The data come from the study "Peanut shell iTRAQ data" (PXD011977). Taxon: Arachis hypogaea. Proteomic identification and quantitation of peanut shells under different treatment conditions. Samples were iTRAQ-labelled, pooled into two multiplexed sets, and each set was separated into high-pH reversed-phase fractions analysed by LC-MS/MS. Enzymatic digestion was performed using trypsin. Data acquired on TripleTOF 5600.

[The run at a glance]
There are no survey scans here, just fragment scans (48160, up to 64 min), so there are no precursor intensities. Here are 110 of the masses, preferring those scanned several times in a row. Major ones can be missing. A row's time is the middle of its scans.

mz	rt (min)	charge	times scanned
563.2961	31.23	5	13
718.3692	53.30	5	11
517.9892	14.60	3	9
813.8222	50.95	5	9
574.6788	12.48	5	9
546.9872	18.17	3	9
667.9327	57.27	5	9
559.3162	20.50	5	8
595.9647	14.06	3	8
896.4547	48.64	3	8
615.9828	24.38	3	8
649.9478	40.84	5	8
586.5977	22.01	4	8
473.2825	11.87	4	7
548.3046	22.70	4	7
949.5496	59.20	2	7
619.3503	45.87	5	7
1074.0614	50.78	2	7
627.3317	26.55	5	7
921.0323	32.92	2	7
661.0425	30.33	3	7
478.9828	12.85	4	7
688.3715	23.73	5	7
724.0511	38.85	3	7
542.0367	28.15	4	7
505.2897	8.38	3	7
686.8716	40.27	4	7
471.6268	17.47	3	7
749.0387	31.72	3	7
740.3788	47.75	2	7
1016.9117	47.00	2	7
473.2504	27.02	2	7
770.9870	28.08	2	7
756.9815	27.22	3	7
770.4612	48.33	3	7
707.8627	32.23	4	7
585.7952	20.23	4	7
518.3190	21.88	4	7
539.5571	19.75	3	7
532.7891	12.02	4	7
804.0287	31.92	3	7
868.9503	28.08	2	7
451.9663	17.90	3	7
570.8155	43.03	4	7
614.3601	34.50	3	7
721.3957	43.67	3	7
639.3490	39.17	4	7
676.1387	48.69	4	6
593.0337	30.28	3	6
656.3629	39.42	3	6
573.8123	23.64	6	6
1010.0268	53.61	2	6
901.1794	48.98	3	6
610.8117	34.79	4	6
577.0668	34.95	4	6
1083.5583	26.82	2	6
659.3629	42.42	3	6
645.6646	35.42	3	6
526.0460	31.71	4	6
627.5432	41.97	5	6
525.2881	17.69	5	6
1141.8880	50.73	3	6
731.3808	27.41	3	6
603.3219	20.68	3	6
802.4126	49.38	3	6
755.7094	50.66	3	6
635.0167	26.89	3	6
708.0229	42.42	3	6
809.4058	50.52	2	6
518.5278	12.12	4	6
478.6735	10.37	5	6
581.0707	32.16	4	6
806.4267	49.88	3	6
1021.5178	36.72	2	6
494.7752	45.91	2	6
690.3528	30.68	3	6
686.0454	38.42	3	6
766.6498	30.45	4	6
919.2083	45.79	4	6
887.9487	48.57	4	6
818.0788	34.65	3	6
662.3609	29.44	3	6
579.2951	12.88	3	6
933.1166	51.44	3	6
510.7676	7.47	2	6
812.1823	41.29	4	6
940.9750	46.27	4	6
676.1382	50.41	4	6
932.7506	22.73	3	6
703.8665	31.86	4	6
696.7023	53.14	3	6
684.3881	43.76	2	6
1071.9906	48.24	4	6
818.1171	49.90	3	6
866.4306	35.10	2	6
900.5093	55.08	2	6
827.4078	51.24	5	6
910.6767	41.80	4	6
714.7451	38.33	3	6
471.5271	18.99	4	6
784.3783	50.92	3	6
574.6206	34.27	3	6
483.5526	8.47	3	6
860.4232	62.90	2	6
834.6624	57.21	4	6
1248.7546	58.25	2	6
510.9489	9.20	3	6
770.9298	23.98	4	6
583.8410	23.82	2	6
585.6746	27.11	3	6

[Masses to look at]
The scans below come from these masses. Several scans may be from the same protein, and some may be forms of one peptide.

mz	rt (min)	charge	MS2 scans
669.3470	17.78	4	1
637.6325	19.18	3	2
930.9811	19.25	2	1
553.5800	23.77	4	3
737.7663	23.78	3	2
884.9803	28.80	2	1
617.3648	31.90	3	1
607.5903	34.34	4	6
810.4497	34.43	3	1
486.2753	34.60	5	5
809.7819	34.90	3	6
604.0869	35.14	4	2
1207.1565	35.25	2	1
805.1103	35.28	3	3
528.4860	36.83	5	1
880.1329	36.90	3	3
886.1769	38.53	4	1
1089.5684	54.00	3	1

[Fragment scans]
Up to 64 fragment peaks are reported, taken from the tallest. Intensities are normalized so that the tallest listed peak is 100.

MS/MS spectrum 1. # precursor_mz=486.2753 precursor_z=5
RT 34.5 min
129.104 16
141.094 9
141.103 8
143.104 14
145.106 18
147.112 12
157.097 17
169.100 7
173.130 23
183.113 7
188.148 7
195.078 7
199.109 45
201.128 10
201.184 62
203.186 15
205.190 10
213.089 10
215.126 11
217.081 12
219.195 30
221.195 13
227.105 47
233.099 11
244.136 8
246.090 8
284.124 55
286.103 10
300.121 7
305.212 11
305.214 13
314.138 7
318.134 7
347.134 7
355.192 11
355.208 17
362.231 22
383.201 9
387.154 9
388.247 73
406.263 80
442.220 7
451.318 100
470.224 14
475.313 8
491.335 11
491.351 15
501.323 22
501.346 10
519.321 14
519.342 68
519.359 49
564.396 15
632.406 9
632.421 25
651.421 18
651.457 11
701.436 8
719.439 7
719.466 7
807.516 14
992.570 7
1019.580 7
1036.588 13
Peaks accounted for: [(451.318, "y1"), (564.396, "y2"), (807.516, "y5"), (406.263, "b1"), (519.342, "b2"), (632.421, "b3"), (719.466, "b4"), (1036.588, "b7"), (701.436, "b4-H2O"), (491.351, "a2"), (284.124, "int. PEG"), (470.224, "int. PEGVS"), (305.212, "whole tag")]
Candidate: (+304.21)-TILSSETMNIPEGVSIK(+304.21) [firm, 99%]
Protein: Large ribosomal subunit protein uL6 alpha-beta domain-containing protein (Ahy_A04g020925, A0A445DIT9)

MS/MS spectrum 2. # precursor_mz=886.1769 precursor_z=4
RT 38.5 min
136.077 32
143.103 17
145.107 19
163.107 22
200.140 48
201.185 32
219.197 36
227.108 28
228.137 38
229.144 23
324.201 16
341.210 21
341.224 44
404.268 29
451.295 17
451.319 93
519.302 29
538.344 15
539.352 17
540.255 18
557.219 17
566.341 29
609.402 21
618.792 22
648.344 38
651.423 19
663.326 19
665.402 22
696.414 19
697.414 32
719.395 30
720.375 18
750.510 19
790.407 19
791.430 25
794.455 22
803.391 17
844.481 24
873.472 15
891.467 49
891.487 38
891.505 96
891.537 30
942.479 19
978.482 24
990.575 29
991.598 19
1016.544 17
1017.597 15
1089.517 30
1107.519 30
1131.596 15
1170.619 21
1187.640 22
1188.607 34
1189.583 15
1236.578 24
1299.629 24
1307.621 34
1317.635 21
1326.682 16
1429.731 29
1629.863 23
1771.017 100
Peaks accounted for: [(451.319, "y1"), (566.341, "y2"), (665.402, "y3"), (794.455, "y4"), (891.505, "y5"), (990.575, "y6"), (519.302, "b2"), (648.344, "b3"), (719.395, "b4"), (790.407, "b5"), (891.467, "b6"), (978.482, "b7"), (1107.519, "b8"), (1236.578, "b9"), (1307.621, "b10"), (324.201, "y3-H2O++"), (1317.635, "y22-NH3++"), (873.472, "b6-H2O"), (1089.517, "b8-H2O")]
Candidate: (+304.21)-VDEAATSEEALNADASQDAEMVVPEVDK(+304.21) [good, 90%]
Protein: UBA domain-containing protein (Ahy_B03g061739, A0A444ZRV1)

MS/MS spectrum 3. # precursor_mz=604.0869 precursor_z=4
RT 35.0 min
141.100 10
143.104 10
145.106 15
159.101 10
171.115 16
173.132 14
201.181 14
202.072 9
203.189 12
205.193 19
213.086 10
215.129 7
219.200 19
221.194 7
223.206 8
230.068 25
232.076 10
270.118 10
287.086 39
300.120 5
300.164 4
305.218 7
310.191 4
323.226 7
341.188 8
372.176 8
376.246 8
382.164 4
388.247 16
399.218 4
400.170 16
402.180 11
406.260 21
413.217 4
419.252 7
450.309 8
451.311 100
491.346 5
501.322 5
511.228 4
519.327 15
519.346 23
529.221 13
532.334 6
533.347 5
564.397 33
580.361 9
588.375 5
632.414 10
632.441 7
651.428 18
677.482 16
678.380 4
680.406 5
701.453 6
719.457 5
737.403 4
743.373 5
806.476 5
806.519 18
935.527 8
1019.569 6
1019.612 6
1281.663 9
Peaks accounted for: [(451.311, "y1"), (564.397, "y2"), (651.428, "y3"), (1019.612, "y7"), (406.260, "b1"), (519.346, "b2"), (719.457, "b4"), (935.527, "b6"), (1281.663, "b9"), (701.453, "b4-H2O"), (491.346, "a2")]
Candidate: (+304.21)-TILSSETMNIPDGVSIK(+304.21) [firm, 99%]
Protein: a variant or close relative of Large ribosomal subunit protein uL6 alpha-beta domain-containing protein (Ahy_A04g020925, A0A445DIT9)

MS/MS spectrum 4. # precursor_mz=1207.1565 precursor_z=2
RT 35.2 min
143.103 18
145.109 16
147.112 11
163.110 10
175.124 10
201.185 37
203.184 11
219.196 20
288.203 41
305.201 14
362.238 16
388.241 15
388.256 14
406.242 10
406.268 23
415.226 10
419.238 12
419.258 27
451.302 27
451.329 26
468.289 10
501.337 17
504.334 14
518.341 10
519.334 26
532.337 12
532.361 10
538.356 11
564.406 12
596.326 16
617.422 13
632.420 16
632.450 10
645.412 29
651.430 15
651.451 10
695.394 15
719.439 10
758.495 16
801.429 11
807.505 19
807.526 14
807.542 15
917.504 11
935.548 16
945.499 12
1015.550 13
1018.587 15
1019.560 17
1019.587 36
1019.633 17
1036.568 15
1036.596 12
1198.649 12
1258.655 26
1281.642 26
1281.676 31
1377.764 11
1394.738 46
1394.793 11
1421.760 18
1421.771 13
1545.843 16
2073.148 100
Same neutral mass as scan 3, at another charge and at about the same time. The peaks in common include scan 3's b1, b2, b6, b9, y2 and y3.
Peaks accounted for: [(564.406, "y2"), (651.430, "y3"), (807.526, "y5"), (1019.587, "y7"), (1377.764, "y10"), (406.268, "b1"), (519.334, "b2"), (632.420, "b3"), (935.548, "b6"), (1036.596, "b7"), (1281.676, "b9"), (1394.738, "b10"), (501.337, "b2-H2O"), (1018.587, "b7-H2O"), (1198.649, "parent-NH3++")]
Candidate: (+304.21)-TILSSETMNIPDGVSIK(+304.21) [firm, 99%]
Protein: a variant or close relative of Large ribosomal subunit protein uL6 alpha-beta domain-containing protein (Ahy_A04g020925, A0A445DIT9)

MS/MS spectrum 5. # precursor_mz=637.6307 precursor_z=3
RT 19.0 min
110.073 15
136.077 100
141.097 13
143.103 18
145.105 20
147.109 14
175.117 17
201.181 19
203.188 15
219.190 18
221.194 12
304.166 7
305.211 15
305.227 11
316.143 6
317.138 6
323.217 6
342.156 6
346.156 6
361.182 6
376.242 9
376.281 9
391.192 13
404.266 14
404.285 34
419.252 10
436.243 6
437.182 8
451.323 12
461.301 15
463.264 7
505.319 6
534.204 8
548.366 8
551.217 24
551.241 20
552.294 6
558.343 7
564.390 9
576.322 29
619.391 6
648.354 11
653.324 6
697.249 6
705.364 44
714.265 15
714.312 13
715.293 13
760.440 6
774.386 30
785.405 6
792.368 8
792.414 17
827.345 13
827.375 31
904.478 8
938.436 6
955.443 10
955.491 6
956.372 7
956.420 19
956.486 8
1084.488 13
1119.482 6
Peaks accounted for: [(175.117, "y1"), (304.166, "y2"), (391.192, "y3"), (551.217, "y4"), (827.375, "y6"), (956.420, "y7"), (1119.482, "y8"), (404.285, "b1"), (461.301, "b2"), (576.322, "b3"), (705.364, "b4"), (792.414, "b5"), (534.204, "y4-NH3"), (697.249, "y5-NH3"), (551.241, "y8-H2O++"), (774.386, "b5-H2O"), (376.281, "a1"), (136.077, "imm(Y)"), (305.211, "whole tag")]
Candidate: (+304.21)-VGDESYELYC(+57.02)SER [good, 90%]
Protein: alanine transaminase (Ahy_A02g009562, A0A445EHH3)

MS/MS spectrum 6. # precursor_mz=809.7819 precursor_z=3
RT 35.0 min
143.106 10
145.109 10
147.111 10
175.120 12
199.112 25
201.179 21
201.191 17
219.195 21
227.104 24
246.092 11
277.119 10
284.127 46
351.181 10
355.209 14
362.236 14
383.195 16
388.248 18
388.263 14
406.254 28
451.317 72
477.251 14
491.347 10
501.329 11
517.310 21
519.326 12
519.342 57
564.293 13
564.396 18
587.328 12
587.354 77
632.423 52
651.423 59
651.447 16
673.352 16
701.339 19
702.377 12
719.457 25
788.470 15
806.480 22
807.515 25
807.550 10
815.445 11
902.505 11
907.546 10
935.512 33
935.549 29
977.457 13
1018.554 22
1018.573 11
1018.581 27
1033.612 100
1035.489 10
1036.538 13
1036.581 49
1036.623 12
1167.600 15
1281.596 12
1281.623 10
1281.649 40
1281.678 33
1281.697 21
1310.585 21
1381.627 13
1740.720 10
The same neutral mass as scan 1, in a different charge state and at about the same time. The peaks in common include scan 1's b1, b2, b3, b4, b7, y1, y2 and y5.
Peaks accounted for: [(451.317, "y1"), (564.396, "y2"), (651.423, "y3"), (807.515, "y5"), (1033.612, "y7"), (517.310, "y7++"), (406.254, "b1"), (519.342, "b2"), (632.423, "b3"), (719.457, "b4"), (806.480, "b5"), (935.549, "b6"), (1036.581, "b7"), (1167.600, "b8"), (1281.678, "b9"), (501.329, "b2-H2O"), (788.470, "b5-H2O"), (1018.573, "b7-H2O"), (491.347, "a2")]
Candidate: (+304.21)-TILSSETMNIPEGVSIK(+304.21) [firm, 99%]
Protein: Large ribosomal subunit protein uL6 alpha-beta domain-containing protein (Ahy_A04g020925, A0A445DIT9)

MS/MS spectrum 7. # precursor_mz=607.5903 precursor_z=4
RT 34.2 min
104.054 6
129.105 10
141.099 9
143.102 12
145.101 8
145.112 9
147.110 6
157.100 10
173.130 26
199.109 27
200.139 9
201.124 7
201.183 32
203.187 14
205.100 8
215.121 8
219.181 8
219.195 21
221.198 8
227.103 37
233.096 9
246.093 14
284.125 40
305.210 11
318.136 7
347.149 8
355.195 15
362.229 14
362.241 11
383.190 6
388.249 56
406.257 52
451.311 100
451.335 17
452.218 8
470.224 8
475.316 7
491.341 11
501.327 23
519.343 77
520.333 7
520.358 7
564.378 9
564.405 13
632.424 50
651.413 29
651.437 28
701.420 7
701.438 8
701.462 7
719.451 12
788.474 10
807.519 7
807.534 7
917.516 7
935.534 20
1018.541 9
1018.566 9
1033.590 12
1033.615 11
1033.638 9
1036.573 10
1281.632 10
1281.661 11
The same neutral mass as scan 1, at another charge and at about the same time. Recurring here: scan 1's b1, b2, b3, b4, b7, y1, y2 and y5.
Peaks accounted for: [(451.311, "y1"), (564.405, "y2"), (651.437, "y3"), (807.519, "y5"), (1033.615, "y7"), (406.257, "b1"), (519.343, "b2"), (632.424, "b3"), (719.451, "b4"), (935.534, "b6"), (1036.573, "b7"), (1281.661, "b9"), (501.327, "b2-H2O"), (701.438, "b4-H2O"), (788.474, "b5-H2O"), (917.516, "b6-H2O"), (1018.566, "b7-H2O"), (491.341, "a2"), (201.124, "int. LS"), (205.100, "int. TM-CO"), (227.103, "int. PE"), (233.096, "int. TM"), (284.125, "int. PEG"), (383.190, "int. PEGV"), (470.224, "int. PEGVS"), (104.054, "imm(M)"), (305.210, "whole tag")]
Candidate: (+304.21)-TILSSETMNIPEGVSIK(+304.21) [firm, 99%]
Protein: Large ribosomal subunit protein uL6 alpha-beta domain-containing protein (Ahy_A04g020925, A0A445DIT9)

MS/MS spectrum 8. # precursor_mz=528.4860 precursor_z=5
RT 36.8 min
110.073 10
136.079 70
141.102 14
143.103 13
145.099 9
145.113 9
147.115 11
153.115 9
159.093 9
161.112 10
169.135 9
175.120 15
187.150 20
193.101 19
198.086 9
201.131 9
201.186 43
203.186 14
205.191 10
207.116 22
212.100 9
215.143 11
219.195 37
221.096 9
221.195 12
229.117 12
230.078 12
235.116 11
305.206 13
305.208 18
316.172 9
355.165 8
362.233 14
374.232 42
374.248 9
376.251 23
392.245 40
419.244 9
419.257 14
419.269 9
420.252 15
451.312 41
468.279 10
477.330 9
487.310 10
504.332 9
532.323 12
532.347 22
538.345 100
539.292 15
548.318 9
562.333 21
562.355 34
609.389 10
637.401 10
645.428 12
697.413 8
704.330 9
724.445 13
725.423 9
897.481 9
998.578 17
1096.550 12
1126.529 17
Peaks accounted for: [(451.312, "y1"), (538.345, "y2"), (724.445, "y4"), (392.245, "b1"), (562.355, "b3"), (725.423, "b4"), (1126.529, "b8"), (487.310, "b2-H2O"), (477.330, "a2"), (697.413, "a4")]
Candidate: (+304.21)-SLGYGDNDITLVSFQSVSK(+304.21) [good, 90%]
Protein: alanine transaminase (Ahy_A02g009562, A0A445EHH3)

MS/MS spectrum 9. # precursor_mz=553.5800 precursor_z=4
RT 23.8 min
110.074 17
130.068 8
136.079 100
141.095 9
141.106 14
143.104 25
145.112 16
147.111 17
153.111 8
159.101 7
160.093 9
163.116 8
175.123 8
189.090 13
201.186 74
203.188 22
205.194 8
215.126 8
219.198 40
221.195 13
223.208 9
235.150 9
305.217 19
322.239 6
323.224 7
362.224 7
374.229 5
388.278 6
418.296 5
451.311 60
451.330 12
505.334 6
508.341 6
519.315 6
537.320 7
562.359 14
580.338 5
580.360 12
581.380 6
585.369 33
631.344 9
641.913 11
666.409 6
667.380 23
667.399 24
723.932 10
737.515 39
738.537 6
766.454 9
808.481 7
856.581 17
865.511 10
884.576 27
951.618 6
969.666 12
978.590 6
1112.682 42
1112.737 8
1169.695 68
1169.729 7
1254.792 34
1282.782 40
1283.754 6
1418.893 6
Peaks accounted for: [(451.311, "y1"), (580.360, "y2"), (667.399, "y3"), (766.454, "y4"), (737.515, "b1"), (884.576, "b2"), (1112.682, "b4"), (1169.729, "b5"), (585.369, "b5++"), (1282.782, "b6"), (641.913, "b6++"), (562.359, "y2-H2O"), (856.581, "a2"), (969.666, "a3")]
Candidate: (+304.21)-K(+304.21)FLDGIYVSEK(+304.21) [firm, 99%]
Protein: Large ribosomal subunit protein uL6 alpha-beta domain-containing protein (Ahy_A04g020925, A0A445DIT9)

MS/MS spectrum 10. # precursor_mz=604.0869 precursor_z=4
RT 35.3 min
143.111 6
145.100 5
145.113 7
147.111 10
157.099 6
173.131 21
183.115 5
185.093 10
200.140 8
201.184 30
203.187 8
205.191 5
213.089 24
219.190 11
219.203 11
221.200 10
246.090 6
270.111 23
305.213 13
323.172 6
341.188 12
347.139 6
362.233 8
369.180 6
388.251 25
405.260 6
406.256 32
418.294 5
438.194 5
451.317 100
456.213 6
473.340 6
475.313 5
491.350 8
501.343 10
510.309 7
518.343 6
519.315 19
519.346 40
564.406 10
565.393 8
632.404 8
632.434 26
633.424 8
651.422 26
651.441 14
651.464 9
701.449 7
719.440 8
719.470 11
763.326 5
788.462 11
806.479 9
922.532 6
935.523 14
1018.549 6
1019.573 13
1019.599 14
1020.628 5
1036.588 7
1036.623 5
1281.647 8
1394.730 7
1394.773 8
Same precursor as scan 3 and at about the same time. The peaks in common include that scan's b2, b4, b6, b9, y1, y2, y3 and y7.
Peaks accounted for: [(451.317, "y1"), (564.406, "y2"), (651.441, "y3"), (1019.599, "y7"), (510.309, "y7++"), (406.256, "b1"), (519.346, "b2"), (632.434, "b3"), (719.470, "b4"), (806.479, "b5"), (935.523, "b6"), (1036.588, "b7"), (1281.647, "b9"), (1394.730, "b10"), (633.424, "y3-H2O"), (501.343, "b2-H2O"), (701.449, "b4-H2O"), (491.350, "a2"), (185.093, "int. PD-CO"), (213.089, "int. PD"), (246.090, "int. MN"), (347.139, "int. TMN"), (369.180, "int. PDGV"), (305.213, "whole tag")]
Candidate: (+304.21)-TILSSETMNIPDGVSIK(+304.21) [firm, 99%]
Protein: a variant or close relative of Large ribosomal subunit protein uL6 alpha-beta domain-containing protein (Ahy_A04g020925, A0A445DIT9)

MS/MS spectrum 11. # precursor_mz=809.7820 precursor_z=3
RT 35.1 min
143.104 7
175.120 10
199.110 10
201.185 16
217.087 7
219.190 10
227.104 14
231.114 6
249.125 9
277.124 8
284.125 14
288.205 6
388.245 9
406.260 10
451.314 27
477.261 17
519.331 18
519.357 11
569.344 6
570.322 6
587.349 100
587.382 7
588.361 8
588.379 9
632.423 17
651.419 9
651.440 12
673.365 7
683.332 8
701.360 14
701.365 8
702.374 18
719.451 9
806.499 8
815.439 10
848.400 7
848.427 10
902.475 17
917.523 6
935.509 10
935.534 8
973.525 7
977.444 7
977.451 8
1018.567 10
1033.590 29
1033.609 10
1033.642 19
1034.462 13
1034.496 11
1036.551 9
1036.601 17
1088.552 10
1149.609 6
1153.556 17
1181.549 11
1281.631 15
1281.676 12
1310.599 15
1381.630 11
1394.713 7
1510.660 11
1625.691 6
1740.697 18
The same precursor as scan 6 and at about the same time. Recurring here: scan 6's b1, b3, b4, b6, b7, b9, y1 and y7.
Peaks accounted for: [(451.314, "y1"), (651.440, "y3"), (1033.609, "y7"), (406.260, "b1"), (632.423, "b3"), (719.451, "b4"), (806.499, "b5"), (935.534, "b6"), (1036.601, "b7"), (1281.676, "b9"), (917.523, "b6-H2O"), (1018.567, "b7-H2O"), (1149.609, "b8-H2O")]
Candidate: (+304.21)-TILSSETMNIPEGVSIK(+304.21) [firm, 99%]
Protein: Large ribosomal subunit protein uL6 alpha-beta domain-containing protein (Ahy_A04g020925, A0A445DIT9)

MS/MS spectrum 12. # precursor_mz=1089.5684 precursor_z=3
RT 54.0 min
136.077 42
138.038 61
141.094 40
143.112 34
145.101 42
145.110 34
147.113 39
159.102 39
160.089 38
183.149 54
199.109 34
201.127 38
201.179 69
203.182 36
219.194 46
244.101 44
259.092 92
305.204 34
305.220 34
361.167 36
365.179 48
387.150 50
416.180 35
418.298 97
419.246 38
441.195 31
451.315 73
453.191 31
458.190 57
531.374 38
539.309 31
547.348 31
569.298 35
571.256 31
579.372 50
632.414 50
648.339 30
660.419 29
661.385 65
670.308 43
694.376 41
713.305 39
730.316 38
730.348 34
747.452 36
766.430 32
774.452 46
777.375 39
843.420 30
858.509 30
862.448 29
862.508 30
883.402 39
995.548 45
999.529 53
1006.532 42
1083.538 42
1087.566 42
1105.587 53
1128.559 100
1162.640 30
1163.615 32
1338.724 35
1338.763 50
Peaks accounted for: [(451.315, "y1"), (579.372, "y2"), (995.548, "y6"), (1338.724, "y9"), (418.298, "b1"), (547.348, "b2"), (660.419, "b3"), (747.452, "b4"), (1006.532, "b7"), (1105.587, "b8"), (1162.640, "b9")]
Candidate: (+304.21)-IELSN(+0.98)GSVGWGEAPILPFVTAEDQK(+304.21) [fair, 80%]
Protein: Dipeptide epimerase (Ahy_B03g061924, A0A444ZSH0), if the peptide is right

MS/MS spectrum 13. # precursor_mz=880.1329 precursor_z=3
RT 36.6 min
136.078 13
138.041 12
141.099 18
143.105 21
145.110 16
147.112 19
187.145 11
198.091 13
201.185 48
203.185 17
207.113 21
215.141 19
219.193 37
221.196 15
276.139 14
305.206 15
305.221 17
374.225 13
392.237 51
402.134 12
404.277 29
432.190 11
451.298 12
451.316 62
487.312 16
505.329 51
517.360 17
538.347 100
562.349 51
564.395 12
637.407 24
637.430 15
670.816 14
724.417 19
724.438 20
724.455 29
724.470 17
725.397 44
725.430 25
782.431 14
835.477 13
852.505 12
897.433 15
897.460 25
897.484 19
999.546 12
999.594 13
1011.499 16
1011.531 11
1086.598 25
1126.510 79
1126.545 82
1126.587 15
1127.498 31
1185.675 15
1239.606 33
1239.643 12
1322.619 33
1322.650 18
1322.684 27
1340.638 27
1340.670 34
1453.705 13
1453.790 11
Same neutral mass as scan 8, at another charge and at about the same time. The peaks in common include that scan's b1, b3, b8, y1, y2 and y4.
Peaks accounted for: [(451.316, "y1"), (538.347, "y2"), (637.430, "y3"), (724.455, "y4"), (852.505, "y5"), (999.594, "y6"), (1086.598, "y7"), (1185.675, "y8"), (392.237, "b1"), (505.329, "b2"), (562.349, "b3"), (782.431, "b5"), (897.460, "b6"), (1011.499, "b7"), (1126.545, "b8"), (1239.606, "b9"), (1340.670, "b10"), (835.477, "y5-NH3"), (487.312, "b2-H2O"), (1322.650, "b10-H2O"), (136.078, "imm(Y)")]
Candidate: (+304.21)-SLGYGDNDITLVSFQSVSK(+304.21) [firm, 99%]
Protein: alanine transaminase (Ahy_A02g009562, A0A445EHH3)

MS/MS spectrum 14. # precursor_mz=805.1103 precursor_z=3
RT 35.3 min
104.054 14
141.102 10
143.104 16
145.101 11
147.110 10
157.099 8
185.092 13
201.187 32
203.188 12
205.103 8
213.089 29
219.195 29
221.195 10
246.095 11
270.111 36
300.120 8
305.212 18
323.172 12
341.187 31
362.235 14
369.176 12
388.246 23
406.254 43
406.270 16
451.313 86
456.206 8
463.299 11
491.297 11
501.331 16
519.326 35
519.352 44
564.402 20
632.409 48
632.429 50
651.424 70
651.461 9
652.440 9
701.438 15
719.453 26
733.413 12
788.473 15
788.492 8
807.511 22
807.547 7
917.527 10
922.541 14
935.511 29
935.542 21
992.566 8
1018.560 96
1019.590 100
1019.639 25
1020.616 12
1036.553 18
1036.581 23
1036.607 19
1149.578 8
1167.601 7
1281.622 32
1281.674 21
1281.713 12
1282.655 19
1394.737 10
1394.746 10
Same neutral mass as scan 3, in a different charge state and at about the same time. Recurring here: that scan's b2, b4, b6, b9, y1, y2, y3 and y7.
Peaks accounted for: [(451.313, "y1"), (564.402, "y2"), (651.424, "y3"), (807.511, "y5"), (922.541, "y6"), (1019.590, "y7"), (406.254, "b1"), (519.352, "b2"), (632.429, "b3"), (719.453, "b4"), (935.542, "b6"), (1036.581, "b7"), (1167.601, "b8"), (1281.674, "b9"), (1394.746, "b10"), (501.331, "b2-H2O"), (701.438, "b4-H2O"), (788.473, "b5-H2O"), (917.527, "b6-H2O"), (1018.560, "b7-H2O"), (1149.578, "b8-H2O"), (369.176, "int. PDGV"), (456.206, "int. PDGVS"), (104.054, "imm(M)")]
Candidate: (+304.21)-TILSSETMNIPDGVSIK(+304.21) [firm, 99%]
Protein: a variant or close relative of Large ribosomal subunit protein uL6 alpha-beta domain-containing protein (Ahy_A04g020925, A0A445DIT9)

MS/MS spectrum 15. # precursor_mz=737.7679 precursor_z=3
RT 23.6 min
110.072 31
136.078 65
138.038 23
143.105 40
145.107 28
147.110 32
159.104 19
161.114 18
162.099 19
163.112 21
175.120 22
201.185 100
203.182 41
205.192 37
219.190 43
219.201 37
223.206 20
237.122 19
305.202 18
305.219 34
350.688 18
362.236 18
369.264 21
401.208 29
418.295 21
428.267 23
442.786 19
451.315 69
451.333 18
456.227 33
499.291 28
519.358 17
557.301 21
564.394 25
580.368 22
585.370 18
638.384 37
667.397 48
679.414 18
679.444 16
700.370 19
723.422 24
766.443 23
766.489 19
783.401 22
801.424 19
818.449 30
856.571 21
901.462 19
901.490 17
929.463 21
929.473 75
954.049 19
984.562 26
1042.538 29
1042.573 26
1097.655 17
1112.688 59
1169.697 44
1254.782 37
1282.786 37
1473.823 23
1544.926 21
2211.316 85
The same neutral mass as scan 9, in a different charge state and at about the same time. Recurring here: scan 9's b4, b5++, b6, y1, y2 and y3.
Peaks accounted for: [(451.315, "y1"), (580.368, "y2"), (667.397, "y3"), (369.264, "b1++"), (442.786, "b2++"), (1112.688, "b4"), (1169.697, "b5"), (585.370, "b5++"), (1282.786, "b6"), (723.422, "b7++"), (1544.926, "b8"), (856.571, "a2"), (2211.316, "parent"), (136.078, "imm(Y)")]
Candidate: (+304.21)-K(+304.21)FLDGIYVSEK(+304.21) [firm, 99%]
Protein: Large ribosomal subunit protein uL6 alpha-beta domain-containing protein (Ahy_A04g020925, A0A445DIT9)

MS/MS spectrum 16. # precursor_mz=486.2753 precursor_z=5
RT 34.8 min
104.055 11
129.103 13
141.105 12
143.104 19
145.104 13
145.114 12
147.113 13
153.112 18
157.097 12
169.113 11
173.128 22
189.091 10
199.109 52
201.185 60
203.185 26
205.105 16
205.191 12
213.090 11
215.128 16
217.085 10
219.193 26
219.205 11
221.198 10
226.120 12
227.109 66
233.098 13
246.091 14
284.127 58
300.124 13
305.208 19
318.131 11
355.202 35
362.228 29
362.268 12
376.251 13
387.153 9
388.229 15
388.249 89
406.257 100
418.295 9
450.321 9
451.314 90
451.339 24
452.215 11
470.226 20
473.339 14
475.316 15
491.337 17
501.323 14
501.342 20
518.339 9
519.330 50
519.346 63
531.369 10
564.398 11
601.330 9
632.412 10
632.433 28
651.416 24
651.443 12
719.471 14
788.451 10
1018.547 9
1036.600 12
Same precursor as scan 1 and at about the same time. Shared peaks include scan 1's b1, b2, b3, b4, b7, y1 and y2.
Peaks accounted for: [(451.314, "y1"), (564.398, "y2"), (651.443, "y3"), (406.257, "b1"), (519.346, "b2"), (632.433, "b3"), (719.471, "b4"), (1036.600, "b7"), (501.342, "b2-H2O"), (284.127, "int. PEG"), (300.124, "int. SET-H2O"), (318.131, "int. SET"), (470.226, "int. PEGVS"), (104.055, "imm(M)")]
Candidate: (+304.21)-TILSSETMNIPEGVSIK(+304.21) [firm, 99%]
Protein: Large ribosomal subunit protein uL6 alpha-beta domain-containing protein (Ahy_A04g020925, A0A445DIT9)

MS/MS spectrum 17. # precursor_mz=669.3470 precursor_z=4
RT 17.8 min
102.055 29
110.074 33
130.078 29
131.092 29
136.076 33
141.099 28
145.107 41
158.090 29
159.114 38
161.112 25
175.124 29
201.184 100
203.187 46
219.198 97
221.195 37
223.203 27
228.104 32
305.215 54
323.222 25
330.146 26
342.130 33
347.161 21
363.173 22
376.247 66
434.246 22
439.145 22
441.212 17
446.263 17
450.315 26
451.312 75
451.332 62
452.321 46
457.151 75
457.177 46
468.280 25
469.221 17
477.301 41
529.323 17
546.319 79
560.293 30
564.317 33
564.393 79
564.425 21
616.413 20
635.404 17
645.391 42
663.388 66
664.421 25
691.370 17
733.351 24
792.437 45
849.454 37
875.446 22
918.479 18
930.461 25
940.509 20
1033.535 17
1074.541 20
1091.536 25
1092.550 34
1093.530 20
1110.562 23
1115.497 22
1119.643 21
Peaks accounted for: [(451.312, "y1"), (564.393, "y2"), (376.247, "b1"), (477.301, "b2"), (564.317, "b3"), (663.388, "b4"), (792.437, "b5"), (849.454, "b6"), (1110.562, "b9"), (546.319, "b3-H2O"), (645.391, "b4-H2O"), (918.479, "b7-H2O"), (1092.550, "b9-H2O"), (457.151, "int. PEDD"), (102.055, "imm(E)")]
Candidate: (+304.21)-ATSVEGSSSVSTGTPEDDVLK(+304.21) [good, 90%]
Protein: Fe-S cluster assembly factor HCF101, chloroplastic (Ahy_A05g023096, A0A445D2D1)

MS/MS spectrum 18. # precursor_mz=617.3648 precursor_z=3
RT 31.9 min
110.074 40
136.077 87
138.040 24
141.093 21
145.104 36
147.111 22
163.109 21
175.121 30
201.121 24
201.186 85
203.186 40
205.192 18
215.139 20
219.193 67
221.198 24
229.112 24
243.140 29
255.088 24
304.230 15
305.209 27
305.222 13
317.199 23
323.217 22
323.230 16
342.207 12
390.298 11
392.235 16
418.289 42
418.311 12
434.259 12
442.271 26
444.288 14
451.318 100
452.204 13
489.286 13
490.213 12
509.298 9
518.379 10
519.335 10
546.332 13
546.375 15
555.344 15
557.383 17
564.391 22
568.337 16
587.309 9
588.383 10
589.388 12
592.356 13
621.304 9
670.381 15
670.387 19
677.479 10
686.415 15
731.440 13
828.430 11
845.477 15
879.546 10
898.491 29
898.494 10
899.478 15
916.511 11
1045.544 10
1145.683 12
Peaks accounted for: [(451.318, "y1"), (564.391, "y2"), (677.479, "y3"), (442.271, "b1"), (670.381, "b3"), (392.235, "b4++"), (898.494, "b5"), (1045.544, "b6"), (587.309, "b7++"), (110.074, "imm(H)"), (305.209, "whole tag")]
Candidate: (+304.21)-HLN(+0.98)LDFQLIK(+304.21) [firm, 99%]
Protein: Large ribosomal subunit protein uL6 alpha-beta domain-containing protein (Ahy_A04g020925, A0A445DIT9)

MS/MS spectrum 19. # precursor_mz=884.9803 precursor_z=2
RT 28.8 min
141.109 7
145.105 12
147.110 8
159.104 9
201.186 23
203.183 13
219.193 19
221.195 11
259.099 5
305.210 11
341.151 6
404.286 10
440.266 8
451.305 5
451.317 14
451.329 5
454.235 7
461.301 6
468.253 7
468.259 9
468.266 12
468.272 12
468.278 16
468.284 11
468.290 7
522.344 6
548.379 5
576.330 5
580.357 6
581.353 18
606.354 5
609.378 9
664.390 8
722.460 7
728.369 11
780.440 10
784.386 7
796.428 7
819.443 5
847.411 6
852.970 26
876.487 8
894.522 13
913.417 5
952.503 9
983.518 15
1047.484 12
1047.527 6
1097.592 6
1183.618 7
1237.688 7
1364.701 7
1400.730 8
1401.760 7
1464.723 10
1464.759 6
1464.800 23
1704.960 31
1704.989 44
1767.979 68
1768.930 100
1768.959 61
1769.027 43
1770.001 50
Peaks accounted for: [(451.317, "y1"), (609.378, "y3"), (722.460, "y4"), (894.522, "y6"), (468.278, "b1"), (581.353, "b2"), (1047.527, "b6"), (983.518, "b6-CH4SO"), (876.487, "parent-NH3++"), (305.210, "whole tag")]
Candidate: (+304.21)-YLM(+15.99)FGDISAK(+304.21) [good, 90%]
Protein: Aldehyde dehydrogenase domain-containing protein (Ahy_B01g056972, A0A445B037)

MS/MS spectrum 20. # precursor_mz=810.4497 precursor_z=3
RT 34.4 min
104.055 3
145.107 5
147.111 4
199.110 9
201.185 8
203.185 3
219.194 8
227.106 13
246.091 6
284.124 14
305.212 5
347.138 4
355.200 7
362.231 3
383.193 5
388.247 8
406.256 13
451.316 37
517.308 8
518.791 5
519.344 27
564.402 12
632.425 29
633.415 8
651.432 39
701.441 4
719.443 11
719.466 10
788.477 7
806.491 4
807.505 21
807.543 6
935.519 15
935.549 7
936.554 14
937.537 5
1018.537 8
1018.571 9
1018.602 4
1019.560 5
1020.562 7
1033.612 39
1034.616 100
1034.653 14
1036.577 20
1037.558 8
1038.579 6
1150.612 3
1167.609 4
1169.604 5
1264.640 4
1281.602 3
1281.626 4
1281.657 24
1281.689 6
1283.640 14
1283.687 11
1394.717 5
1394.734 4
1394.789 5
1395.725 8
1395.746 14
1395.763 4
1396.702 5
Against scan 3, the neutral mass is about 16.01 Da heavier. Shared peaks include that scan's b1, b2, b4, b6, b9, y1, y2 and y3.
Peaks accounted for: [(451.316, "y1"), (564.402, "y2"), (651.432, "y3"), (406.256, "b1"), (519.344, "b2"), (632.425, "b3"), (719.466, "b4"), (806.491, "b5"), (935.549, "b6"), (1036.577, "b7"), (1167.609, "b8"), (1281.657, "b9"), (1394.734, "b10"), (633.415, "y3-H2O"), (701.441, "b4-H2O"), (788.477, "b5-H2O"), (1018.571, "b7-H2O"), (1264.640, "b9-NH3"), (347.138, "int. TMN"), (104.055, "imm(M)"), (305.212, "whole tag")]
Candidate: (+304.21)-TILSSETMNIP(+15.99)DGVSIK(+304.21) [fair, 65%]; or (+304.21)-TILSSETM(+15.99)NIPDGVSIK(+304.21) [speculative, 35%]
Too few site-determining ions to place the modification firmly.
Protein: a variant or close relative of Large ribosomal subunit protein uL6 alpha-beta domain-containing protein (Ahy_A04g020925, A0A445DIT9)

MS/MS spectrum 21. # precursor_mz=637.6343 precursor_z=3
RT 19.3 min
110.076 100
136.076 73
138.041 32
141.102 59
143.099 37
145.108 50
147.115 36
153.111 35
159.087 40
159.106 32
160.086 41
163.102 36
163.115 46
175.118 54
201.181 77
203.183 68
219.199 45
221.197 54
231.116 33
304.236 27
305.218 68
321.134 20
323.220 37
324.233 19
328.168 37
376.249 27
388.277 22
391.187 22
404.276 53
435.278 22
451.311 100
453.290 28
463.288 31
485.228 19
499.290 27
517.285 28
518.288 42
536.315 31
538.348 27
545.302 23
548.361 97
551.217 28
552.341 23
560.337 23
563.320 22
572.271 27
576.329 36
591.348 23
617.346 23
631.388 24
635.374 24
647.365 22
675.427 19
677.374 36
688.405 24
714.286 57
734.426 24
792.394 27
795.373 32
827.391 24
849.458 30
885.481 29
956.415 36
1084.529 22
Same precursor as scan 5 and at about the same time. Shared peaks include that scan's b1, b3, y1, y3, y4 and y7.
Peaks accounted for: [(175.118, "y1"), (391.187, "y3"), (551.217, "y4"), (714.286, "y5"), (956.415, "y7"), (404.276, "b1"), (576.329, "b3"), (792.394, "b5"), (1084.529, "b7"), (136.076, "imm(Y)")]
Candidate: (+304.21)-VGDESYELYC(+57.02)SER [good, 90%]
Protein: alanine transaminase (Ahy_A02g009562, A0A445EHH3)

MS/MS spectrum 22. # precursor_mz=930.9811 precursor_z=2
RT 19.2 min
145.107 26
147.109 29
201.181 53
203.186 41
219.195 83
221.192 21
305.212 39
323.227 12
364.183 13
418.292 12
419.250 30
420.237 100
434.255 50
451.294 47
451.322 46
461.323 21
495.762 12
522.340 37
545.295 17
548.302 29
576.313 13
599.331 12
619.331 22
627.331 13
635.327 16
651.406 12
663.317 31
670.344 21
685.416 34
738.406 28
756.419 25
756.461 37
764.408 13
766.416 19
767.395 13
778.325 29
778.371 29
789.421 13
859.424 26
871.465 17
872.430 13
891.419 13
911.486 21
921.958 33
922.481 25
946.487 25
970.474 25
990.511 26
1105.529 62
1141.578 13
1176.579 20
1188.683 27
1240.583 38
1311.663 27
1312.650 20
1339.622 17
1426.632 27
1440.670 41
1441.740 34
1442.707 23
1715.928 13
Peaks accounted for: [(451.322, "y1"), (685.416, "y3"), (756.461, "y4"), (1442.707, "y10"), (419.250, "b1"), (767.395, "b4"), (1105.529, "b7"), (1176.579, "b8"), (495.762, "y6-NH3++"), (1311.663, "y9-NH3"), (922.481, "parent-NH3++"), (305.212, "whole tag")]
Candidate: (+304.21)-NNFSSHNASFK(+304.21) [tentative, 50%]
Protein: FLZ-type domain-containing protein (Ahy_A06g028305, A0A445CQU9), if the peptide is right

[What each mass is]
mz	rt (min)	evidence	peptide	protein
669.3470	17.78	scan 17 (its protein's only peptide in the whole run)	(+304.21)-ATSVEGSSSVSTGTPEDDVLK(+304.21)	Fe-S cluster assembly factor HCF101, chloroplastic (A0A445D2D1) (rests on one peptide)
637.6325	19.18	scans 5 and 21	(+304.21)-VGDESYELYC(+57.02)SER	alanine transaminase (A0A445EHH3)
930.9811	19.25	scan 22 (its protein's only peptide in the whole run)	(+304.21)-NNFSSHNASFK(+304.21) (only a guess)	FLZ-type domain-containing protein (A0A445CQU9), if the peptide is right (rests on one peptide)
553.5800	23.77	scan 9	(+304.21)-K(+304.21)FLDGIYVSEK(+304.21)	Large ribosomal subunit protein uL6 alpha-beta domain-containing protein (A0A445DIT9)
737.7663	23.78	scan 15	(+304.21)-K(+304.21)FLDGIYVSEK(+304.21)	Large ribosomal subunit protein uL6 alpha-beta domain-containing protein (A0A445DIT9)
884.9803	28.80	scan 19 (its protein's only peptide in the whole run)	(+304.21)-YLM(+15.99)FGDISAK(+304.21)	Aldehyde dehydrogenase domain-containing protein (A0A445B037) (rests on one peptide)
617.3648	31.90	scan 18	(+304.21)-HLN(+0.98)LDFQLIK(+304.21)	Large ribosomal subunit protein uL6 alpha-beta domain-containing protein (A0A445DIT9)
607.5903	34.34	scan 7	(+304.21)-TILSSETMNIPEGVSIK(+304.21)	Large ribosomal subunit protein uL6 alpha-beta domain-containing protein (A0A445DIT9)
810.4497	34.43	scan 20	(+304.21)-TILSSETMNIP(+15.99)DGVSIK(+304.21) (site uncertain)	a variant or close relative of Large ribosomal subunit protein uL6 alpha-beta domain-containing protein (A0A445DIT9)
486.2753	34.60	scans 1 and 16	(+304.21)-TILSSETMNIPEGVSIK(+304.21)	Large ribosomal subunit protein uL6 alpha-beta domain-containing protein (A0A445DIT9)
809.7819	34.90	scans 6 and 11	(+304.21)-TILSSETMNIPEGVSIK(+304.21)	Large ribosomal subunit protein uL6 alpha-beta domain-containing protein (A0A445DIT9)
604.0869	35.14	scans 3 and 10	(+304.21)-TILSSETMNIPDGVSIK(+304.21)	a variant or close relative of Large ribosomal subunit protein uL6 alpha-beta domain-containing protein (A0A445DIT9)
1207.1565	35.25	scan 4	(+304.21)-TILSSETMNIPDGVSIK(+304.21)	a variant or close relative of Large ribosomal subunit protein uL6 alpha-beta domain-containing protein (A0A445DIT9)
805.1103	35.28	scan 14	(+304.21)-TILSSETMNIPDGVSIK(+304.21)	a variant or close relative of Large ribosomal subunit protein uL6 alpha-beta domain-containing protein (A0A445DIT9)
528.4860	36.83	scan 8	(+304.21)-SLGYGDNDITLVSFQSVSK(+304.21)	alanine transaminase (A0A445EHH3)
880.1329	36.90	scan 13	(+304.21)-SLGYGDNDITLVSFQSVSK(+304.21)	alanine transaminase (A0A445EHH3)
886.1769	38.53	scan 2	(+304.21)-VDEAATSEEALNADASQDAEMVVPEVDK(+304.21)	UBA domain-containing protein (A0A444ZRV1)
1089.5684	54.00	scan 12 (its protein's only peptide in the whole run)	(+304.21)-IELSN(+0.98)GSVGWGEAPILPFVTAEDQK(+304.21) (uncertain)	Dipeptide epimerase (A0A444ZSH0), if the peptide is right (rests on one peptide)

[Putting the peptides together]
- Scans 1, 3, 4, 6, 7, 9, 10, 11, 14, 15, 16, 18 and 20: 4 peptides of Large ribosomal subunit protein uL6 alpha-beta domain-containing protein (Ahy_A04g020925, A0A445DIT9) or of its close relatives.
- Scans 5, 8, 13 and 21: 2 peptides of alanine transaminase (Ahy_A02g009562, A0A445EHH3). These scans cover residues 352-370 and 423-435 of its 553 residues.